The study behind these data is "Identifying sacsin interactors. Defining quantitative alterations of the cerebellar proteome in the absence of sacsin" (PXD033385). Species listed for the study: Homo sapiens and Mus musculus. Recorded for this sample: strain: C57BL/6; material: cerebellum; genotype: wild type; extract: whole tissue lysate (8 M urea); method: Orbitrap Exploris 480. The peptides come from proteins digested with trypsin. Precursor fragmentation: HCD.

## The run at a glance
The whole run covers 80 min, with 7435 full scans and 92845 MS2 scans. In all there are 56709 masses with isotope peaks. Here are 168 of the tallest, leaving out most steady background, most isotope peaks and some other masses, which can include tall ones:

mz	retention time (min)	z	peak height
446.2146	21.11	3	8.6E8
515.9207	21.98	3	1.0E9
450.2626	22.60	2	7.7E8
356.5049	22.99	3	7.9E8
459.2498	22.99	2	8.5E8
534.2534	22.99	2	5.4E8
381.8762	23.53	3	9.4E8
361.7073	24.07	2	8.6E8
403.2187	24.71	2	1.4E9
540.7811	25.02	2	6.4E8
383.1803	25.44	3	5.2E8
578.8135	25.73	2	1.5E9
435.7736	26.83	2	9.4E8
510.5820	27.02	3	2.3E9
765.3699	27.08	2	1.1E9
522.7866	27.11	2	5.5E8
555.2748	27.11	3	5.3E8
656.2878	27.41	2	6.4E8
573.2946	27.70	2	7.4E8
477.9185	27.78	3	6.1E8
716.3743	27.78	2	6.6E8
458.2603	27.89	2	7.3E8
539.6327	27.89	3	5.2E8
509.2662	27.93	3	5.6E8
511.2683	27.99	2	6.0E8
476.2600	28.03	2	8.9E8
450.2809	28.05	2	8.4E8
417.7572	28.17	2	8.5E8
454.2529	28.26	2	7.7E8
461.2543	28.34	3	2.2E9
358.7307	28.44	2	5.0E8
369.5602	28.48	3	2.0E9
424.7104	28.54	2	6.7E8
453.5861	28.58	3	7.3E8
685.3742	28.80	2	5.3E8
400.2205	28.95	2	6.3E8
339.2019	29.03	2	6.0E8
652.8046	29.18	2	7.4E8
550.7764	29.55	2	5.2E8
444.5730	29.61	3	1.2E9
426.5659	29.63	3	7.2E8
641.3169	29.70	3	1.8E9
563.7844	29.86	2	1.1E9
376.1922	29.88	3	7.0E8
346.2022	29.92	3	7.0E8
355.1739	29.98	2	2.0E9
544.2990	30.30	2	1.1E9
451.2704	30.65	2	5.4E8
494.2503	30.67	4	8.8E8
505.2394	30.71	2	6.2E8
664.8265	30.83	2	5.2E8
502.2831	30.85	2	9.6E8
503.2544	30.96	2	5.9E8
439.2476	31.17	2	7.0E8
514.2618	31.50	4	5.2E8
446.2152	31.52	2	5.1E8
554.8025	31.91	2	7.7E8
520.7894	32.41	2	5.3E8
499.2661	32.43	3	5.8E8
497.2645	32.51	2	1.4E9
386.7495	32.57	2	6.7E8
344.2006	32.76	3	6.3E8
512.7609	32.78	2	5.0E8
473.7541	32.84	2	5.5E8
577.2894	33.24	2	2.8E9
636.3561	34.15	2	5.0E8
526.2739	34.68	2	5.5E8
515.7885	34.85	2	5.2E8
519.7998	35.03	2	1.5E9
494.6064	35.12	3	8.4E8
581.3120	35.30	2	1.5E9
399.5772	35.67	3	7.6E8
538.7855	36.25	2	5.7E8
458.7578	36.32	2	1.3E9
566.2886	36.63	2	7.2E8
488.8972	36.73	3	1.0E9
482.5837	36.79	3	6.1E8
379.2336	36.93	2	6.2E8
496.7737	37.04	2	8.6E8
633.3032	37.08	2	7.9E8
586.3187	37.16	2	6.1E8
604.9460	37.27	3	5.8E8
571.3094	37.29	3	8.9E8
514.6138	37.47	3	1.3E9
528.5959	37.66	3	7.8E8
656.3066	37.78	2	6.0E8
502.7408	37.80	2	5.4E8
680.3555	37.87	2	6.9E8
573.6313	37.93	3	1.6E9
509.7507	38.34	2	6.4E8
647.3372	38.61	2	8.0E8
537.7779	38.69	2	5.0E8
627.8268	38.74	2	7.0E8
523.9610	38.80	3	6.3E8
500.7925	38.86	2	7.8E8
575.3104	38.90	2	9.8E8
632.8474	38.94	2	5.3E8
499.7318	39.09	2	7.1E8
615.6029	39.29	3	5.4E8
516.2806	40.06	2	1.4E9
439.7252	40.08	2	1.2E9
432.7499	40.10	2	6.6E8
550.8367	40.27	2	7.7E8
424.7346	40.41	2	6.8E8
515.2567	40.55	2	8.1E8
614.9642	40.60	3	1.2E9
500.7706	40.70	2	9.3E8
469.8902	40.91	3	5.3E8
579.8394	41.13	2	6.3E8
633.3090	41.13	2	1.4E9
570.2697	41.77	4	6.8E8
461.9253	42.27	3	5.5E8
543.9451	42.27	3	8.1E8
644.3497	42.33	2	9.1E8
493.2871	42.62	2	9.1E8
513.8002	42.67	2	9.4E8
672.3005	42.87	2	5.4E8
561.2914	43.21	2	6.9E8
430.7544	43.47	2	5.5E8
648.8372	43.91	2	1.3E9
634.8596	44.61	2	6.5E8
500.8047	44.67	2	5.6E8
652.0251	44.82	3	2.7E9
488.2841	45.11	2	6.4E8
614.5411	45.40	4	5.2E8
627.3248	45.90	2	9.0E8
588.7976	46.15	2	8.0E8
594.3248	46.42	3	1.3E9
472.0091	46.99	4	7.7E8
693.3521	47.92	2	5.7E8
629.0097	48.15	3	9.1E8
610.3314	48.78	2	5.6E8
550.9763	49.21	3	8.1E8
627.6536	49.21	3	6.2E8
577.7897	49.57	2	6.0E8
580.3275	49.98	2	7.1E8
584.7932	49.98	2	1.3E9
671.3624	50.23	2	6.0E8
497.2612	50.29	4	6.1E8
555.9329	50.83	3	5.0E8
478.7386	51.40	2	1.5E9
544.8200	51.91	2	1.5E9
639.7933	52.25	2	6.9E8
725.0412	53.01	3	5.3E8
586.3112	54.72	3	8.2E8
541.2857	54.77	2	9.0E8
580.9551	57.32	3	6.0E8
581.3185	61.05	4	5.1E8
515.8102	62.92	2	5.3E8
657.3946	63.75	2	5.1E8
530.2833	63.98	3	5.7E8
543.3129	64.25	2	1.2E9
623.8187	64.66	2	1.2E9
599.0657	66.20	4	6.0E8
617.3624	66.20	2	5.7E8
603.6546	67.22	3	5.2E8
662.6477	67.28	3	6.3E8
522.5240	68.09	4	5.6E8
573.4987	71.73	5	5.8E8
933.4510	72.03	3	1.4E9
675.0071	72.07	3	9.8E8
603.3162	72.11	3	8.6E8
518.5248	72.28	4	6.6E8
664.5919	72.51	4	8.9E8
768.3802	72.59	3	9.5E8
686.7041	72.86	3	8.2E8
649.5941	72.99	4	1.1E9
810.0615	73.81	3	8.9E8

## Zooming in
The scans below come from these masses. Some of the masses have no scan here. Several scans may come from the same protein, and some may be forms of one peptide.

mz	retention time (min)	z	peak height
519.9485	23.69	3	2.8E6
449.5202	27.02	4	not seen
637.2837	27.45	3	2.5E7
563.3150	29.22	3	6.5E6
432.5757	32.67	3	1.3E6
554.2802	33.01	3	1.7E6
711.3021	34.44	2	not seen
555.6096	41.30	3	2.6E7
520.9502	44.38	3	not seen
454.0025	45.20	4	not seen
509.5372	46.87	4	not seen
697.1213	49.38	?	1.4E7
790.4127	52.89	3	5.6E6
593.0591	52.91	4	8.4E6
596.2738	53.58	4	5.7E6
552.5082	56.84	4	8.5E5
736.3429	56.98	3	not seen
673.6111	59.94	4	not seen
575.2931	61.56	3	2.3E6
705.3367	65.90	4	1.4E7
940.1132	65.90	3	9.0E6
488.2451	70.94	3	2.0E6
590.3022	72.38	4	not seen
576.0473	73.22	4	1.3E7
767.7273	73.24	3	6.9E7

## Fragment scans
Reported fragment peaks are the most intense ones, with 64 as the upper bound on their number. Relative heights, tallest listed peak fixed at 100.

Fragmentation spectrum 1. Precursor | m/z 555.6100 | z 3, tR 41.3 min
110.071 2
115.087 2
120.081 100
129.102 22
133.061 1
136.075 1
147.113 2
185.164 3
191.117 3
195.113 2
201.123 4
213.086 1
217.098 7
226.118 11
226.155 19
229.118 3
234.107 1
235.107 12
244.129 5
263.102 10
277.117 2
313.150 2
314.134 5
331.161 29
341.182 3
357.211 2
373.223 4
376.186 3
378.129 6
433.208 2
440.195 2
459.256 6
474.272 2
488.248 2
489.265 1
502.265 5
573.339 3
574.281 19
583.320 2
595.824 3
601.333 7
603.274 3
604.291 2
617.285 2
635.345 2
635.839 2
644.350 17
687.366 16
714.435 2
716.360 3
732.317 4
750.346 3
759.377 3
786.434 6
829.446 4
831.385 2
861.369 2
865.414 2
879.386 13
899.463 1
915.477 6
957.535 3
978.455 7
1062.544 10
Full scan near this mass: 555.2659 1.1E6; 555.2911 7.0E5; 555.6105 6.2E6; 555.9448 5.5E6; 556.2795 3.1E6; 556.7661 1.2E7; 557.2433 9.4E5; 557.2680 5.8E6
Best hit: FDDPKFEVIDKPQS
Conf.: 99%
Lower-ranked matches: none in contention
Protein: ATP synthase peripheral stalk subunit F6, mitochondrial (Atp5pf, P97450)
Ion assignments:
120.08 imm. F
201.12 int. EV-CO
213.09 int. DP
226.12 int. PQ
226.16 int. PK
229.12 int. EV
234.11 y2
235.11 a2
244.13 int. DK
263.10 b2
277.12 int. FE
313.15 y3-H2O
314.13 y3-NH3
331.16 y3
341.18 int. DPK
357.21 int. IDK
373.22 int. PKF
376.19 int. FEV
378.13 b3
440.20 b7++
459.26 y4
488.25 int. DPKF
502.27 int. PKFE
574.28 y5
595.82 y10++
601.33 int. PKFEV
603.27 b5
635.35 y11-H2O++
635.84 y11-NH3++
644.35 y11++
687.37 y6
716.36 b12++
750.35 b6
759.38 y13++
786.43 y7
861.37 b7-H2O
879.39 b7
915.48 y8
978.46 b8
1062.54 y9

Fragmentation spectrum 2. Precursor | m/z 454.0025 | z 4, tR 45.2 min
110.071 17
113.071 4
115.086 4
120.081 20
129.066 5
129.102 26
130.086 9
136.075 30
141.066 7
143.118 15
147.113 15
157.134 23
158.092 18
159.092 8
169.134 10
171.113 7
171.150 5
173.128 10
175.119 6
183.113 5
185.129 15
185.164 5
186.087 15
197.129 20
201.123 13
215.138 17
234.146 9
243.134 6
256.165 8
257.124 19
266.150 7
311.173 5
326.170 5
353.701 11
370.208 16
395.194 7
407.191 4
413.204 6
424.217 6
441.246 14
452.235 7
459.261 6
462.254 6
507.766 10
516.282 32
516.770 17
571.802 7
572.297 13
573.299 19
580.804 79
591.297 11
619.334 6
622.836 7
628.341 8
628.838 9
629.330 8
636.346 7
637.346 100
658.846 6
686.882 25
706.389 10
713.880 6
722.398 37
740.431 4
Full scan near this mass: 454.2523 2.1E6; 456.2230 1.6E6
Best hit: NAAIAVLENTVREREK
Conf.: 99%
Lower-ranked matches: none in contention
Protein: Coiled-coil domain-containing protein 92 (Ccdc92, Q8VDN4)
Ion assignments:
129.10 y1-H2O
130.09 y1-NH3
143.12 int. AV-CO
147.11 y1
157.13 int. AI-CO
158.09 a2
171.11 int. AV
173.13 int. TV-CO
183.11 int. TV-H2O
185.13 int. AI
186.09 b2
201.12 int. TV
215.14 int. LE-CO
243.13 int. LE
256.17 int. AAI
257.12 b3
370.21 b4
424.22 b5-NH3
441.25 b5
459.26 y7++
507.77 y8-NH3++
516.28 y8++
571.80 y9-H2O++
572.30 y9-NH3++
580.80 y9++
628.34 y10-H2O++
628.84 y10-NH3++
637.35 y10++
686.88 y11++
713.88 y12-NH3++
722.40 y12++

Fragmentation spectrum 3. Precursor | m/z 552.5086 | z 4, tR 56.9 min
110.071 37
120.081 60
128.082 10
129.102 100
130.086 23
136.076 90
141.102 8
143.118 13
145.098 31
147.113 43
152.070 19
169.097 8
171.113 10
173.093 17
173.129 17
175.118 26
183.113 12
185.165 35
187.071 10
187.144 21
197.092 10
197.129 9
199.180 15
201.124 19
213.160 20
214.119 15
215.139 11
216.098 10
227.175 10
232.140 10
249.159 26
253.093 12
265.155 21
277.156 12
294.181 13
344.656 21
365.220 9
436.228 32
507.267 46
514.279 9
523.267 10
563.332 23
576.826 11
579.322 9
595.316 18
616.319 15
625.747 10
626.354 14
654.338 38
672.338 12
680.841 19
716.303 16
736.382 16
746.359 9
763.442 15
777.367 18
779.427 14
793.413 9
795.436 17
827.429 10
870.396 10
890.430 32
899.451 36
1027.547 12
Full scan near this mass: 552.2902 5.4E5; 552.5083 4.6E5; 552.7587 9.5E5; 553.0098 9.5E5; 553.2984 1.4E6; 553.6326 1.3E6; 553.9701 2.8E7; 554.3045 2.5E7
Best hit: TADHQYMEGFKYELEAFK
Conf.: 99%
Lower-ranked matches: none in contention
Protein: Hsp90 co-chaperone Cdc37 (Cdc37, Q61081)
Ion assignments:
110.07 imm. H
120.08 imm. F
129.10 y1-H2O
130.09 y1-NH3
136.08 imm. Y
145.10 a2
147.11 y1
173.09 b2
183.11 y3++
277.16 y2-NH3
294.18 y2
365.22 y3
514.28 y8++
616.32 y10++
672.34 y11-NH3++
680.84 y11++
716.30 b6
736.38 y6
746.36 y12++
899.45 y7
1027.55 y8

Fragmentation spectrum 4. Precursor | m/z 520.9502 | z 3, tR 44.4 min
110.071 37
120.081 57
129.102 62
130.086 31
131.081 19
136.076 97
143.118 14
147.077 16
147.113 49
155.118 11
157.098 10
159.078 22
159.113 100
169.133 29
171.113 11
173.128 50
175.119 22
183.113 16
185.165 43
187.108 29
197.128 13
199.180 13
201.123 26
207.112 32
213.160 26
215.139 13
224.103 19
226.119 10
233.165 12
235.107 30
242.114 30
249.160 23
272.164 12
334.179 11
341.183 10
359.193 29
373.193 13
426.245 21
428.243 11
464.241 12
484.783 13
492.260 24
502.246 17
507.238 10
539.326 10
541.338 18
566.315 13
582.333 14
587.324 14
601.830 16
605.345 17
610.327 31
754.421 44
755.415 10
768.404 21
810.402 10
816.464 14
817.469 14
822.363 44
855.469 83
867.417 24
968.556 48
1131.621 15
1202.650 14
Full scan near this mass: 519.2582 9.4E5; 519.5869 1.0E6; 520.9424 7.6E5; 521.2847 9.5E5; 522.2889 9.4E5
Best hit: ASTVAYLTSQLHAAK
Conf.: 99%
Lower-ranked matches: none in contention
Protein: Coiled-coil domain-containing protein 92 (Ccdc92, Q8VDN4)
Ion assignments:
110.07 imm. H
129.10 y1-H2O
130.09 y1-NH3
131.08 a2
136.08 imm. Y
147.11 y1
159.08 b2
201.12 y2-NH3
242.11 b3-H2O
272.16 y3-NH3
334.18 int. VAY
341.18 b4-H2O
359.19 b4
426.25 y4
428.24 y8++
484.78 y9++
539.33 y5
566.32 y10++
601.83 y11++
754.42 y7
855.47 y8
968.56 y9
1131.62 y10
1202.65 y11

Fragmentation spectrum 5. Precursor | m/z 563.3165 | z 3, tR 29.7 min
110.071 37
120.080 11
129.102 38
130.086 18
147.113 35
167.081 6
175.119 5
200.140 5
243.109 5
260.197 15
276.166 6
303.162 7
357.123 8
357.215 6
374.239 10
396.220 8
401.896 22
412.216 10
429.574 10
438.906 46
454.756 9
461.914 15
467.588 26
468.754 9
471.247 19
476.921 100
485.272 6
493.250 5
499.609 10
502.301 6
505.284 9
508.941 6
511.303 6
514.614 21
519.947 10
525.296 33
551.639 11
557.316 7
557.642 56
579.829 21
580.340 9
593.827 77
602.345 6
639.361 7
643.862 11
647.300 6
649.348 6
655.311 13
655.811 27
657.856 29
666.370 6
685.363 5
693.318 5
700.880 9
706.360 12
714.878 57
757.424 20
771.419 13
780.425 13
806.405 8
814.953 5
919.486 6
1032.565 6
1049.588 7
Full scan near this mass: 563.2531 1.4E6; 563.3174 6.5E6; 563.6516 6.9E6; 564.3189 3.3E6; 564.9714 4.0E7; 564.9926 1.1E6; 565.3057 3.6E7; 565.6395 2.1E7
Best hit: RYREFAILHQNLK
Conf.: 99%
Lower-ranked matches: none in contention
Protein: Sorting nexin-27 (Snx27, Q3UHD6)
Ion assignments:
110.07 imm. H
120.08 imm. F
129.10 y1-H2O
130.09 y1-NH3
147.11 y1
243.11 int. QN
260.20 y2
303.16 b4++
357.22 y3-NH3
374.24 y3
412.22 b6++
468.75 b7++
485.27 y4-NH3
493.25 int. LHQN
502.30 y4
525.30 b8++
557.32 precursor-H2O+++
557.64 precursor-NH3+++
593.83 b9++
639.36 y5
649.35 b10-NH3++
657.86 b10++
706.36 b11-NH3++
714.88 b11++
757.42 y12-H2O++
771.42 b12++
919.49 b7-NH3
1032.57 b8-NH3
1049.59 b8

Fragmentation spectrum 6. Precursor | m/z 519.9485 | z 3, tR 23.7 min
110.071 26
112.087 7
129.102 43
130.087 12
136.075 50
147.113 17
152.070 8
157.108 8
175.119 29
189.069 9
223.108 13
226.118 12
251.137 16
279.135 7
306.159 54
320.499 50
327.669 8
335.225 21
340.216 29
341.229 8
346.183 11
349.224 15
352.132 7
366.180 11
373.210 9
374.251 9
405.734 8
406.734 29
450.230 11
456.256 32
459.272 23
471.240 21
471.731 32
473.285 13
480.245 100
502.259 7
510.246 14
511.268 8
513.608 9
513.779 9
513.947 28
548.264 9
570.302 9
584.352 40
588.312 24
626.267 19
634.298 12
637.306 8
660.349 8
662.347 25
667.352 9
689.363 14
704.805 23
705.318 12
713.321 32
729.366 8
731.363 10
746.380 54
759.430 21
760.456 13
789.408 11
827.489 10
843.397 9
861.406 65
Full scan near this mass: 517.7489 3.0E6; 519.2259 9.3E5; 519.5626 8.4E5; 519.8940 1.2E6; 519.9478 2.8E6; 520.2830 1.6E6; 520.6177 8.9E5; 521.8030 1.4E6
Best hit: RALDKLDGTEINGR
Conf.: 99%
Lower-ranked matches: none in contention
Protein: Serine/arginine-rich splicing factor 6 (Srsf6, Q3TWW8)
Ion assignments:
112.09 imm. R-NH3
157.11 y1-H2O
175.12 y1
340.22 b6-H2O++
341.23 b3
346.18 y3
349.22 b6++
406.73 b7++
456.26 b4
459.27 y4
513.95 precursor-H2O+++
570.30 y5-H2O
584.35 b5
588.31 y5
689.36 y6
746.38 y7
843.40 y8-H2O
861.41 y8

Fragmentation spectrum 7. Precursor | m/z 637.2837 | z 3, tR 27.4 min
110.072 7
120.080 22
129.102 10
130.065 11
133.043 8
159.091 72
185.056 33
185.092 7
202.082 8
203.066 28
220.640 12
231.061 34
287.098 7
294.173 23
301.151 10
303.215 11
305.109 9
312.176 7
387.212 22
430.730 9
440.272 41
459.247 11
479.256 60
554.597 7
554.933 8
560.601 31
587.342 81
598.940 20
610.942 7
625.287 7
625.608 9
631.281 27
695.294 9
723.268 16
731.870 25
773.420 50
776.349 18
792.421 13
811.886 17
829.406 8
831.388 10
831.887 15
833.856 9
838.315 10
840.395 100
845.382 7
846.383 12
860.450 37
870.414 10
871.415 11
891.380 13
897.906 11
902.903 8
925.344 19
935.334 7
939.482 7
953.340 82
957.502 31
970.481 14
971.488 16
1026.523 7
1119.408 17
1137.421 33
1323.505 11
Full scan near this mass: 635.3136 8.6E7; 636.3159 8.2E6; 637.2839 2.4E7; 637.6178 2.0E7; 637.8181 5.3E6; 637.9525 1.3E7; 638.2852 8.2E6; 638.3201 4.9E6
Best hit: DDGC[Carbamidomethyl]YRGEPSWFHRK
Conf.: 99%
Lower-ranked matches: none in contention
Protein: Transgelin-3 (Tagln3, Q9R1Q8)
Ion assignments:
110.07 imm. H
120.08 imm. F
129.10 y1-H2O
133.04 imm. C(cam)
159.09 imm. W
185.09 int. PS
203.07 a2
220.64 y3++
231.06 b2
294.17 y4++
303.22 y2
387.21 y5++
430.73 y6++
440.27 y3
479.26 y7++
560.60 y13+++
587.34 y4
598.94 y14+++
631.28 precursor-H2O+++
731.87 y11++
773.42 y5
811.89 y12++
831.39 y13-H2O++
831.89 y13-NH3++
840.40 y13++
860.45 y6
897.91 y14++
925.34 a8
935.33 b8-H2O
953.34 b8
957.50 y7
1119.41 b10-H2O
1137.42 b10
1323.51 b11

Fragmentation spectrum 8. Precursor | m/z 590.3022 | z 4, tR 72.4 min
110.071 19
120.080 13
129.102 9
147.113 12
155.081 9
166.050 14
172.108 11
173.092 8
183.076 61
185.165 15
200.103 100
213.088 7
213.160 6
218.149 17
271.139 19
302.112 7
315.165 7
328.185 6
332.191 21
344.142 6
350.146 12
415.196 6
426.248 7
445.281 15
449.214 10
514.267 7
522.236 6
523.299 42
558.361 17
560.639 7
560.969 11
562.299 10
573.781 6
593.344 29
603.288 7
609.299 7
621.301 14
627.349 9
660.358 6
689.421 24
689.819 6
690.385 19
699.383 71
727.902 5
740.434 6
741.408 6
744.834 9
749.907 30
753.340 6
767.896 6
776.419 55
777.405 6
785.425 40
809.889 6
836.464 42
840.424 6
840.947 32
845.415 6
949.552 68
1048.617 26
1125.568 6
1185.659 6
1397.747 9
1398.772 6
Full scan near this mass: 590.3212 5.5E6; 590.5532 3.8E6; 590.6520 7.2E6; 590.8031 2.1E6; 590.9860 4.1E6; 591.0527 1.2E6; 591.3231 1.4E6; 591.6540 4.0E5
Best hit: LVDWIILQC[Carbamidomethyl]AEDIEHPPPGR
Conf.: 90%
Lower-ranked matches: none in contention
Protein: Transgelin-3 (Tagln3, Q9R1Q8)
Ion assignments:
110.07 imm. H
185.17 a2
213.16 b2
328.19 b3
426.25 y4
514.27 b4
523.30 y5
573.78 y10++
609.30 y11++
627.35 b5
660.36 y6
740.43 b6
744.83 y13-NH3++
753.34 y13++
809.89 y14++

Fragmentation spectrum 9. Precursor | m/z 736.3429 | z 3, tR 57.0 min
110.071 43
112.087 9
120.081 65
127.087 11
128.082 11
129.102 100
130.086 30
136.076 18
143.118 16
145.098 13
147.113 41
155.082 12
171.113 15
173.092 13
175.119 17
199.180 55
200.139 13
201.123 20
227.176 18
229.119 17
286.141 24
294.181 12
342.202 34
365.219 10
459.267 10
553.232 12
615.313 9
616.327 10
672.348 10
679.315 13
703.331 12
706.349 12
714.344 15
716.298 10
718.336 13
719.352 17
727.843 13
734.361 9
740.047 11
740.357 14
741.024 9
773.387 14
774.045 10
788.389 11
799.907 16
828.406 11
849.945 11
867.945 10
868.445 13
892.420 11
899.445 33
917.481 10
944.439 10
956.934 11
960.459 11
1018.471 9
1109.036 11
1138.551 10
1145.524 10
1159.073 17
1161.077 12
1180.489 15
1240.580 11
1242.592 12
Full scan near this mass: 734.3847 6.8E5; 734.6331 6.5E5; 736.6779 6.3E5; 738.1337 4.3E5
Same neutral mass as scan 3, in a different charge state and at about the same time. Recurring here: scan 3's b2, b6, y1, y2, y3, y7 and y10++.
Best hit: TADHQYMEGFKYELEAFK
Conf.: 99%
Lower-ranked matches: none in contention
Protein: Hsp90 co-chaperone Cdc37 (Cdc37, Q61081)
Ion assignments:
110.07 imm. H
120.08 imm. F
129.10 y1-H2O
130.09 y1-NH3
136.08 imm. Y
145.10 a2
147.11 y1
155.08 b2-H2O
173.09 b2
294.18 y2
365.22 y3
553.23 b5
616.33 y10++
716.30 b6
719.35 y6-NH3
899.45 y7
960.46 y15++
1180.49 b10

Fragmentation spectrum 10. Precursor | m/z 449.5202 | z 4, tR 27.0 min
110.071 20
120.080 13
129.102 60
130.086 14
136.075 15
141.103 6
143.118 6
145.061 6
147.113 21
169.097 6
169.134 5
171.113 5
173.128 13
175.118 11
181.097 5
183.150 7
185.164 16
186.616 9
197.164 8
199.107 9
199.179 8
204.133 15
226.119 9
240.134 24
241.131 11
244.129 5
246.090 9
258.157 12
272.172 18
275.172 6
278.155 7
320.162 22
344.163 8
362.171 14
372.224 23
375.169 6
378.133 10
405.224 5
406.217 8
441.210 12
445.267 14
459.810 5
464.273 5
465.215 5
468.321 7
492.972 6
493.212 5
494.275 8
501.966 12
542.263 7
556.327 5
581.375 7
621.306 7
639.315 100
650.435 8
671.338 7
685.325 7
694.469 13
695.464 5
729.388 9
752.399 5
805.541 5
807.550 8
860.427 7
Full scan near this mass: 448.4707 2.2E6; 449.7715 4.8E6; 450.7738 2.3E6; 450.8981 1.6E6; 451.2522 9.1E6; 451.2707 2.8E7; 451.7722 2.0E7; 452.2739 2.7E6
Best hit: KITRPLLLMNDKPAGK
Conf.: 90%
Lower-ranked matches: none in contention
Protein: Copine-2 (Cpne2, P59108)
Ion assignments:
129.10 y1-H2O
130.09 y1-NH3
147.11 y1
186.62 y4++
204.13 y2
275.17 y3
372.22 y4
445.27 precursor-NH3++++
459.81 b8-NH3++
468.32 b8++
556.33 y15+++
729.39 y7
860.43 y8

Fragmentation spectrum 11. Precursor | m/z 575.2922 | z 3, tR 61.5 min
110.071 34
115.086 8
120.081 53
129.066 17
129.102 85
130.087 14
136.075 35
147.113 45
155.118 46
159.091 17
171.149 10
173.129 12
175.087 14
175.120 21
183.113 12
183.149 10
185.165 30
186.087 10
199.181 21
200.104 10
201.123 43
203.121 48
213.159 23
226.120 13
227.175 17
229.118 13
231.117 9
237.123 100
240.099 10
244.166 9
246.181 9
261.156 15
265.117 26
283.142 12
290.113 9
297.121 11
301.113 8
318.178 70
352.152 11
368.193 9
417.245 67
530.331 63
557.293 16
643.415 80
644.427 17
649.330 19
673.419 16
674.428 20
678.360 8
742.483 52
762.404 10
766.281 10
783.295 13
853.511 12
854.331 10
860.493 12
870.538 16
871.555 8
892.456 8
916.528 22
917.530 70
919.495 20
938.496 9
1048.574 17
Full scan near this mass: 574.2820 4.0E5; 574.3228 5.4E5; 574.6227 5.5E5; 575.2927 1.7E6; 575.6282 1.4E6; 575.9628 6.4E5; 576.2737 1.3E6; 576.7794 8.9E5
Best hit: TYSW[Oxidation]DNAQVILVGNK
Conf.: 35%
Lower-ranked matches: TYSW[Oxidation]DNAQVLLVGNK (confidence 35%); something else (confidence 30%)
The I/L forms fit the peaks equally well.
Protein: Ras-related protein Rab-3A (Rab3a, P63011) (or a close relative), if the peptide is right
Ion assignments (top candidate):
129.10 y1-H2O
130.09 y1-NH3
136.08 imm. Y
147.11 y1
159.09 imm. W
185.17 int. VI-CO
186.09 int. NA
199.18 int. IL-CO
200.10 int. AQ
213.16 int. VI
227.18 int. IL
237.12 a2
261.16 y2
265.12 b2
290.11 int. SW[Oxidation]
301.11 int. DNA
318.18 y3
352.15 b3
417.25 y4
530.33 y5
643.42 y6
742.48 y7
783.30 b6
853.51 y8-NH3
854.33 b7
870.54 y8

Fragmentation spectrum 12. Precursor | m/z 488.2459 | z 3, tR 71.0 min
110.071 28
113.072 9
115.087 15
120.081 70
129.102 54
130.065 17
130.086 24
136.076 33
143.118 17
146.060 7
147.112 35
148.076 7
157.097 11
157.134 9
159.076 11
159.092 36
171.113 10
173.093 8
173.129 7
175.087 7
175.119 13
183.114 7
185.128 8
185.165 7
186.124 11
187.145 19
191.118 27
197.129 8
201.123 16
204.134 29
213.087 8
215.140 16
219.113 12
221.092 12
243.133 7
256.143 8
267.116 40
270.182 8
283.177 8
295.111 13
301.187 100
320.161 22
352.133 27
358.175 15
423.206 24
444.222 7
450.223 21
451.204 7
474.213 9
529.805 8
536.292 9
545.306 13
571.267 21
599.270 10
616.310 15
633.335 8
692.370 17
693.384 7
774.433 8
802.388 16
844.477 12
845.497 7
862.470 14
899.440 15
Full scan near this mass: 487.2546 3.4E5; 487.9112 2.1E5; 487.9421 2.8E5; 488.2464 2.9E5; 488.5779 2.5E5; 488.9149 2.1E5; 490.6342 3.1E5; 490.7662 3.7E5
Best hit: MYGVLPWN[Ammonia-loss]AFPGK
Conf.: 65%
Lower-ranked matches: something else (confidence 35%)
Protein: Myelin proteolipid protein (Plp1, P60202), if the peptide is right
Ion assignments:
120.08 imm. F
129.10 y1-H2O
130.09 y1-NH3
136.08 imm. Y
147.11 y1
157.10 int. GV
159.09 imm. W
186.12 y2-H2O
191.12 int. AF-CO
204.13 y2
219.11 int. AF
221.09 int. YG
267.12 a2
270.18 int. GVL
283.18 y3-H2O
295.11 b2
301.19 y3
320.16 int. YGV
352.13 b3
423.21 a4
450.22 y8++
451.20 b4
616.31 y6
802.39 y7
899.44 y8

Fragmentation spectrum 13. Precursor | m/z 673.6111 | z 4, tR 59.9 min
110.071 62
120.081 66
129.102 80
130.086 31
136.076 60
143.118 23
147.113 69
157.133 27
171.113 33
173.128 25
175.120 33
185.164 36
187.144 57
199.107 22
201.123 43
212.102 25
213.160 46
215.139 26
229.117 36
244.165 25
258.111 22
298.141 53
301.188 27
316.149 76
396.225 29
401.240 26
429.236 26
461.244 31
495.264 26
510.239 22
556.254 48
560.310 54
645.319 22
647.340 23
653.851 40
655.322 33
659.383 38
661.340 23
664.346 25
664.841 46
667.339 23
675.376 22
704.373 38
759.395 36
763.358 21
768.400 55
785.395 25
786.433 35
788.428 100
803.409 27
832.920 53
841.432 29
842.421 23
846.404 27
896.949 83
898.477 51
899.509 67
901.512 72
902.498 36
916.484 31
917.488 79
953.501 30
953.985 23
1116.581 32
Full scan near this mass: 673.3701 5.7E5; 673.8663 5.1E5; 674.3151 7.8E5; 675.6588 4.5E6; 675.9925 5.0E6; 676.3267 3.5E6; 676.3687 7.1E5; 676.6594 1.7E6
Best hit: VGHFDPVTRSPLTQEQLIPNLAMK
Conf.: 90%
Lower-ranked matches: none in contention
Protein: E3 ubiquitin-protein ligase CHIP (Stub1, Q9WUD1)
Ion assignments:
110.07 imm. H
120.08 imm. F
129.10 a2
130.09 y1-NH3
147.11 y1
396.23 int. PNLA
556.25 b5
653.85 b12++
704.37 b13++
759.40 b14-H2O++
768.40 b14++
832.92 b15++
896.95 b16++
953.50 b17++

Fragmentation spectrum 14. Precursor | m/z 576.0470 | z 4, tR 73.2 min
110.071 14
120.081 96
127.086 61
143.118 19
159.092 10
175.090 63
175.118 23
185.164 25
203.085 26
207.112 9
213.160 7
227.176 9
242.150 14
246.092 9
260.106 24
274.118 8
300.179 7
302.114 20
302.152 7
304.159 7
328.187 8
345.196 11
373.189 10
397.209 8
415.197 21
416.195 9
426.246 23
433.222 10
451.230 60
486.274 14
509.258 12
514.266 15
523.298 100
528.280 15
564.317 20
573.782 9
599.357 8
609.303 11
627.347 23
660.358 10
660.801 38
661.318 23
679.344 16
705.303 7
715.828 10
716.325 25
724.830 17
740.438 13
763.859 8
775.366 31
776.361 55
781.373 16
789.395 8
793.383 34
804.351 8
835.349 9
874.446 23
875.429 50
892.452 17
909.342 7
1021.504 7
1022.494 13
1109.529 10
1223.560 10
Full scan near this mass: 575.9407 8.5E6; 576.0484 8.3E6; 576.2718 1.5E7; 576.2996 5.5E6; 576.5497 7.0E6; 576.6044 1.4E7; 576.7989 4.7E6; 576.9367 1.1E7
Compared with scan 8, the neutral mass is about 57.02 Da lighter. Shared peaks include that scan's b4, b5, b6, y4, y5, y6, y10++ and y11++. Shifted by that mass, divided by the ion's charge: that scan's y13++ to 724.83, y14++ to 781.37.
Best hit: LVDWIILQCAEDIEHPPPGR
Conf.: 99%
Lower-ranked matches: none in contention
Protein: Transgelin-3 (Tagln3, Q9R1Q8)
Ion assignments:
110.07 imm. H
159.09 imm. W
175.12 y1
185.16 a2
213.16 b2
328.19 b3
415.20 int. DWI
416.20 int. LQCA
426.25 y4
486.27 a4
509.26 y9++
514.27 b4
523.30 y5
528.28 int. DWII
573.78 y10++
599.36 a5
609.30 y11++
627.35 b5
660.36 y6
660.80 y12++
715.83 y13-H2O++
716.33 y13-NH3++
724.83 y13++
740.44 b6
781.37 y14++
789.40 y7

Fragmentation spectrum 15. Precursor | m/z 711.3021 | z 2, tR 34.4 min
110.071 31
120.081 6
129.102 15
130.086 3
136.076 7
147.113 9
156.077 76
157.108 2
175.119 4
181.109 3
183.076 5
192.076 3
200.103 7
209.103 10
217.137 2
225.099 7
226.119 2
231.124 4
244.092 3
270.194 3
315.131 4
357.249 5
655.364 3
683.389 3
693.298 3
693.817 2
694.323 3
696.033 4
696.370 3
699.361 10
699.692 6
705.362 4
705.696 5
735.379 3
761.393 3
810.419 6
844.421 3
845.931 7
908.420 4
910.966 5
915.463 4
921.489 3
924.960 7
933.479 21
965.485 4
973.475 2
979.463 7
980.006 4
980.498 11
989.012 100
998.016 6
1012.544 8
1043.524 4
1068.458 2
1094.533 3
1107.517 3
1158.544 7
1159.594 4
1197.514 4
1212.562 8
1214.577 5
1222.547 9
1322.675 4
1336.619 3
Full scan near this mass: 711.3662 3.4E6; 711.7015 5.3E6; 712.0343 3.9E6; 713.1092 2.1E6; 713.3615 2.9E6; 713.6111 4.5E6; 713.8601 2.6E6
Best hit: SHENGFMEDLDK
Conf.: 90%
Lower-ranked matches: none in contention
Protein: Glutamate receptor ionotropic, NMDA 1 (Grin1, P35438)
Ion assignments:
110.07 imm. H
120.08 imm. F
129.10 y1-H2O
130.09 y1-NH3
147.11 y1
225.10 b2
1068.46 y9
1197.51 y10

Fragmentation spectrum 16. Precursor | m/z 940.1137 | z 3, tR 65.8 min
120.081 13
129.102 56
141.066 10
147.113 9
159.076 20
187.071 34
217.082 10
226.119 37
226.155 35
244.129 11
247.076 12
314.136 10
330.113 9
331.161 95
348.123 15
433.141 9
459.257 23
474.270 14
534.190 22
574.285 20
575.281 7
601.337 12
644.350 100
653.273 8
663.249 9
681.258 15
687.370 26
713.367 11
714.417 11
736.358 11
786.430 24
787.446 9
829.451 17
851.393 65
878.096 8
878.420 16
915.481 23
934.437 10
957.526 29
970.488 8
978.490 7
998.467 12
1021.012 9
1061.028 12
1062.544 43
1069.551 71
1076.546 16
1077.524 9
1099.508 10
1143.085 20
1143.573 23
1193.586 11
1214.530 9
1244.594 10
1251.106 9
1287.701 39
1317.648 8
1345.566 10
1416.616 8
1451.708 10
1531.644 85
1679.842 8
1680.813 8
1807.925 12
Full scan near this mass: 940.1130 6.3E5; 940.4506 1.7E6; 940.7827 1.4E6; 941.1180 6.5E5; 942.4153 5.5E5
Compared with scan 1, this peptide measures about 1153.51 Da heavier. Recurring here: scan 1's y3, y4, y5, y6, y7, y8, y9 and y11++. Moved by the same mass: that scan's b2 to 1416.62 (b12 here), b3 to 1531.64 (b13 here).
Best hit: GEMDTFPTFKFDDPKFEVIDKPQS
Conf.: 99%
Lower-ranked matches: none in contention
Protein: ATP synthase peripheral stalk subunit F6, mitochondrial (Atp5pf, P97450)
Ion assignments:
120.08 imm. F
159.08 a2
187.07 b2
217.08 y2-NH3
226.12 int. PQ
226.16 int. PK
244.13 int. DK
247.08 int. MD
314.14 y3-NH3
330.11 int. MDT-H2O
331.16 y3
348.12 int. MDT
433.14 b4
459.26 y4
474.27 int. PTFK
534.19 b5
574.29 y5
601.34 int. PKFEV
644.35 y11++
663.25 b6-H2O
681.26 b6
687.37 y6
714.42 int. PKFEVI
786.43 y7
878.10 y22+++
915.48 y8
934.44 precursor-NH3+++
970.49 y16++
1021.01 y17++
1061.03 y18-NH3++
1062.54 y9
1069.55 y18++
1143.09 y19++
1193.59 y20++
1244.59 b21++
1251.11 y21++
1287.70 y11
1416.62 b12
1531.64 b13

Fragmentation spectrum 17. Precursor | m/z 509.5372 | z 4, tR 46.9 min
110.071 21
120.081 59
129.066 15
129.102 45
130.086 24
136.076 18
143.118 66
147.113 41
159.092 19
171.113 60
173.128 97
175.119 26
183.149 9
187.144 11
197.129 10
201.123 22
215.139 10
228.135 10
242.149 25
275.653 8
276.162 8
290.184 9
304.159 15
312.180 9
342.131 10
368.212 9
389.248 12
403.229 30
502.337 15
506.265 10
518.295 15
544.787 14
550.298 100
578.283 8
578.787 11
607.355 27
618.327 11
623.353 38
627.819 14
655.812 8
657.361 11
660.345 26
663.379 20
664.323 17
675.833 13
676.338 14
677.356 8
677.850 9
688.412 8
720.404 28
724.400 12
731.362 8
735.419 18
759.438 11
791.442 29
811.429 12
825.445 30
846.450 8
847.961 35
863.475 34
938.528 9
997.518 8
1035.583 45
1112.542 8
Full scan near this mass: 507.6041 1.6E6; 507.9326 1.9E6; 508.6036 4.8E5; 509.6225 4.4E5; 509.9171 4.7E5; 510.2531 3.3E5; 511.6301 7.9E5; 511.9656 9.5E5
Best hit: LGAVGGNGFKVPLTTPHLEK
Conf.: 90%
Lower-ranked matches: none in contention
Protein: Elongator complex protein 1 (Elp1, Q7TT37)
Ion assignments:
110.07 imm. H
120.08 imm. F
129.10 y1-H2O
130.09 y1-NH3
143.12 a2
147.11 y1
171.11 b2
228.14 int. GAV
242.15 b3
312.18 y5++
518.30 y9++
623.35 y5
724.40 y6
825.45 y7
847.96 y16++
938.53 y8
1035.58 y9

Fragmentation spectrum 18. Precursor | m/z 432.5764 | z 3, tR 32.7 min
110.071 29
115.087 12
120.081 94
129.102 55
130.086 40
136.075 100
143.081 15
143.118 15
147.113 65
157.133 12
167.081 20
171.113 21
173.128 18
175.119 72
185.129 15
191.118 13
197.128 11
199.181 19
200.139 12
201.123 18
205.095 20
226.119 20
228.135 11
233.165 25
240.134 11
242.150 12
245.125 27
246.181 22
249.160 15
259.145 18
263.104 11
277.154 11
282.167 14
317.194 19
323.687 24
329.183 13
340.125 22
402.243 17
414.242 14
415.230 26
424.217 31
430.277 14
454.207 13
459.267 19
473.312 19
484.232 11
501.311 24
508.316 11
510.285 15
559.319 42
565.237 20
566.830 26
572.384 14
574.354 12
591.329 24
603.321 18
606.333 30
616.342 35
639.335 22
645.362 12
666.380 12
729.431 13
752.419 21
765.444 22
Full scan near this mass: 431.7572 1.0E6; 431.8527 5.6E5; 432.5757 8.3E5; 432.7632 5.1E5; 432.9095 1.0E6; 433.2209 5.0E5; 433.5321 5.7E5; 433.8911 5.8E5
Best hit: YLRASMTNLVK
Conf.: 99%
Lower-ranked matches: none in contention
Protein: Exportin-5 (Xpo5, Q924C1)
Ion assignments:
129.10 y1-H2O
130.09 y1-NH3
136.08 imm. Y
147.11 y1
246.18 y2
249.16 a2
259.15 b2-H2O
277.15 b2
329.18 int. TNL
473.31 y4
510.29 y9++
566.83 y10++
574.35 y5
591.33 b5

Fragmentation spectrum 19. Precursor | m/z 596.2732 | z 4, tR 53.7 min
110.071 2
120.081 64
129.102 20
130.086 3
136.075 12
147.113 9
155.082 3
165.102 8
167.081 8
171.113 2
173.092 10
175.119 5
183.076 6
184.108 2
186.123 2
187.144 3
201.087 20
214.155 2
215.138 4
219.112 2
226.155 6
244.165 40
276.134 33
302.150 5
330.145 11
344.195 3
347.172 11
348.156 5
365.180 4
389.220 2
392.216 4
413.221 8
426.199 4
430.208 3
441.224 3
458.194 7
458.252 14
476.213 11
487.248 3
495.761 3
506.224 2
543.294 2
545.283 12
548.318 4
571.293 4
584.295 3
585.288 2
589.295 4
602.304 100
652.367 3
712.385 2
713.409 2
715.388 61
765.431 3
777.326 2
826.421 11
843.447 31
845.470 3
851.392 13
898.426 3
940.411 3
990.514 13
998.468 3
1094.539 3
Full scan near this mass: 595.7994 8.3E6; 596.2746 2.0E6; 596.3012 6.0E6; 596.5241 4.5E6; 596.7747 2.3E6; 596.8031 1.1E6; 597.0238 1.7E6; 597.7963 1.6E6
Best hit: QMYGKGEMDTFPTFKFDDPK
Conf.: 60%
Lower-ranked matches: something else (confidence 40%)
Protein: ATP synthase peripheral stalk subunit F6, mitochondrial (Atp5pf, P97450), if the peptide is right
Ion assignments:
120.08 imm. F
129.10 y1-H2O
130.09 y1-NH3
136.08 imm. Y
147.11 y1
226.16 y2-H2O
244.17 y2
506.22 int. KFDD
777.33 b7-NH3
1094.54 y9

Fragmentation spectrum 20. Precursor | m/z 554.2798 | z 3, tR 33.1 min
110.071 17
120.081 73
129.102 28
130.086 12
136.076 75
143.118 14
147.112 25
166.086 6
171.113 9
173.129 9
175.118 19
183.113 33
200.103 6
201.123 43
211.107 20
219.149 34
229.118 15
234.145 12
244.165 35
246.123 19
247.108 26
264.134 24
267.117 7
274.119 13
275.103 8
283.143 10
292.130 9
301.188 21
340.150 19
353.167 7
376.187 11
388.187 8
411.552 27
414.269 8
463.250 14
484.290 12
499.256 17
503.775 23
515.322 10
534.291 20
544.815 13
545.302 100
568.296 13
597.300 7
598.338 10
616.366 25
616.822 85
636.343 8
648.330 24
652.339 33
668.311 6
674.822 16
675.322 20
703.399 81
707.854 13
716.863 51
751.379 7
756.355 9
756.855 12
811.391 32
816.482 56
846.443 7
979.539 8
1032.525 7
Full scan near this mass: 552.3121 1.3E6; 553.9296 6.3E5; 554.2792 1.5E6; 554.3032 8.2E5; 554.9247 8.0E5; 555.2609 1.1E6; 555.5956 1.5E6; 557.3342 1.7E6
Best hit: EVEAPEVRDQGYLR
Conf.: 99%
Lower-ranked matches: none in contention
Protein: Trafficking protein particle complex subunit 14 (Trappc14, Q3UTZ3)
Ion assignments:
136.08 imm. Y
175.12 y1
201.12 a2
211.11 b2-H2O
229.12 b2
340.15 b3-H2O
376.19 y6++
503.78 y8++
568.30 y9++
597.30 int. PEVRD
616.82 y10++
636.34 y5
652.34 y11++
707.85 y12-H2O++
716.86 y12++
751.38 y6
Another precursor seems to contribute: FVEVM[Oxidation]TEYNATQSK (3+), giving y1 147.11, y2 234.15, y4 463.25, y5 534.29, y6 648.33, y7 811.39

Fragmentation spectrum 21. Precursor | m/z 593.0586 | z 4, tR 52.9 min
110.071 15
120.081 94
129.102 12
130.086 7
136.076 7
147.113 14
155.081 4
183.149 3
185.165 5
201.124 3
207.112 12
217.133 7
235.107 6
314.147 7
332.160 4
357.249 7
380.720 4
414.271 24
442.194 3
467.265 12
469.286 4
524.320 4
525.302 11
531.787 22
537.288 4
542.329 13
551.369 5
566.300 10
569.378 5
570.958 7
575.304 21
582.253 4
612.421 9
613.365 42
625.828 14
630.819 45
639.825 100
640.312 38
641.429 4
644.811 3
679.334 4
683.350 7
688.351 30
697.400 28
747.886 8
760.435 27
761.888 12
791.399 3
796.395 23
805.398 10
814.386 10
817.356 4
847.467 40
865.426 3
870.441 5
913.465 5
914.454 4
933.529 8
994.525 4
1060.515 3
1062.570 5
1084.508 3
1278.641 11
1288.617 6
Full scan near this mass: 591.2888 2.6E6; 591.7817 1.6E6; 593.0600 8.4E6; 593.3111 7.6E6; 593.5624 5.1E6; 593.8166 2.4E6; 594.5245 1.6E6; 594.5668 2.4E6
Best hit: IRGAALDVHESEPFSFAQGPLK
Conf.: 99%
Lower-ranked matches: none in contention
Protein: C-terminal-binding protein 2 (Ctbp2, P56546)
Ion assignments:
110.07 imm. H
120.08 imm. F
129.10 y1-H2O
130.09 y1-NH3
147.11 y1
155.08 int. GP
207.11 int. FS-CO
235.11 int. FS
332.16 int. PFS
357.25 y3
380.72 y7++
414.27 y4
467.27 b9++
469.29 b5
525.30 y5-NH3
531.79 b10++
537.29 y10-H2O++
542.33 y5
566.30 b11-H2O++
575.30 b11++
613.37 y6
630.82 b12-H2O++
639.83 b12++
688.35 b13++
697.40 b7
760.44 y7
761.89 b14++
796.40 b15-H2O++
805.40 b15++
847.47 y8
914.45 b17++
933.53 b9
994.53 y9
1062.57 b10
1278.64 b12

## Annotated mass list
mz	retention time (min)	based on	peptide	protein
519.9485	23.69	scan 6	RALDKLDGTEINGR	Srsf6
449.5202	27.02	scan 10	KITRPLLLMNDKPAGK	Cpne2
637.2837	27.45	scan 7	DDGC[Carbamidomethyl]YRGEPSWFHRK	Tagln3
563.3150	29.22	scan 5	RYREFAILHQNLK	Snx27
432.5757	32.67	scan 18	YLRASMTNLVK	Xpo5
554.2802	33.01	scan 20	EVEAPEVRDQGYLR	Trappc14
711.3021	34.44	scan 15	SHENGFMEDLDK	Grin1
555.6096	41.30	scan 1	FDDPKFEVIDKPQS	Atp5pf
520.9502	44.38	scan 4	ASTVAYLTSQLHAAK	Ccdc92
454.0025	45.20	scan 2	NAAIAVLENTVREREK	Ccdc92
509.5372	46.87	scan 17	LGAVGGNGFKVPLTTPHLEK	Elp1
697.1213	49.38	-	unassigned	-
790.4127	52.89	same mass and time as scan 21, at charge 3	IRGAALDVHESEPFSFAQGPLK	Ctbp2
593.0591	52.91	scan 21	IRGAALDVHESEPFSFAQGPLK	Ctbp2
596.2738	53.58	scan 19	QMYGKGEMDTFPTFKFDDPK (uncertain)	Atp5pf, if the peptide is right
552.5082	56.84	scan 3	TADHQYMEGFKYELEAFK	Cdc37
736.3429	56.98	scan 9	TADHQYMEGFKYELEAFK	Cdc37
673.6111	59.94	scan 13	VGHFDPVTRSPLTQEQLIPNLAMK	Stub1
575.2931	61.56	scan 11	TYSW[Oxidation]DNAQVILVGNK (only a guess)	Rab3a (or a close relative), if the peptide is right
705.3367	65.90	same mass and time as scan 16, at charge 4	GEMDTFPTFKFDDPKFEVIDKPQS	Atp5pf
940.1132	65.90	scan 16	GEMDTFPTFKFDDPKFEVIDKPQS	Atp5pf
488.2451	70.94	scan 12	MYGVLPWN[Ammonia-loss]AFPGK (uncertain)	Plp1, if the peptide is right
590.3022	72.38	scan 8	LVDWIILQC[Carbamidomethyl]AEDIEHPPPGR	Tagln3
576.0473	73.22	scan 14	LVDWIILQCAEDIEHPPPGR	Tagln3
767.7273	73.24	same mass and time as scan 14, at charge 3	LVDWIILQCAEDIEHPPPGR	Tagln3

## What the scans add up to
- Scans 1 and 16: 2 peptides of ATP synthase peripheral stalk subunit F6, mitochondrial (Atp5pf, P97450). These scans cover residues 85-108 of its 108 residues. Scan 19 may belong here too.
- Scans 2 and 4: 2 peptides of Coiled-coil domain-containing protein 92 (Ccdc92, Q8VDN4). These scans cover residues 96-111 and 135-149 of its 314 residues.
- Scans 7, 8 and 14: 2 peptides of Transgelin-3 (Tagln3, Q9R1Q8). These scans cover residues 30-49 and 140-154 of its 199 residues.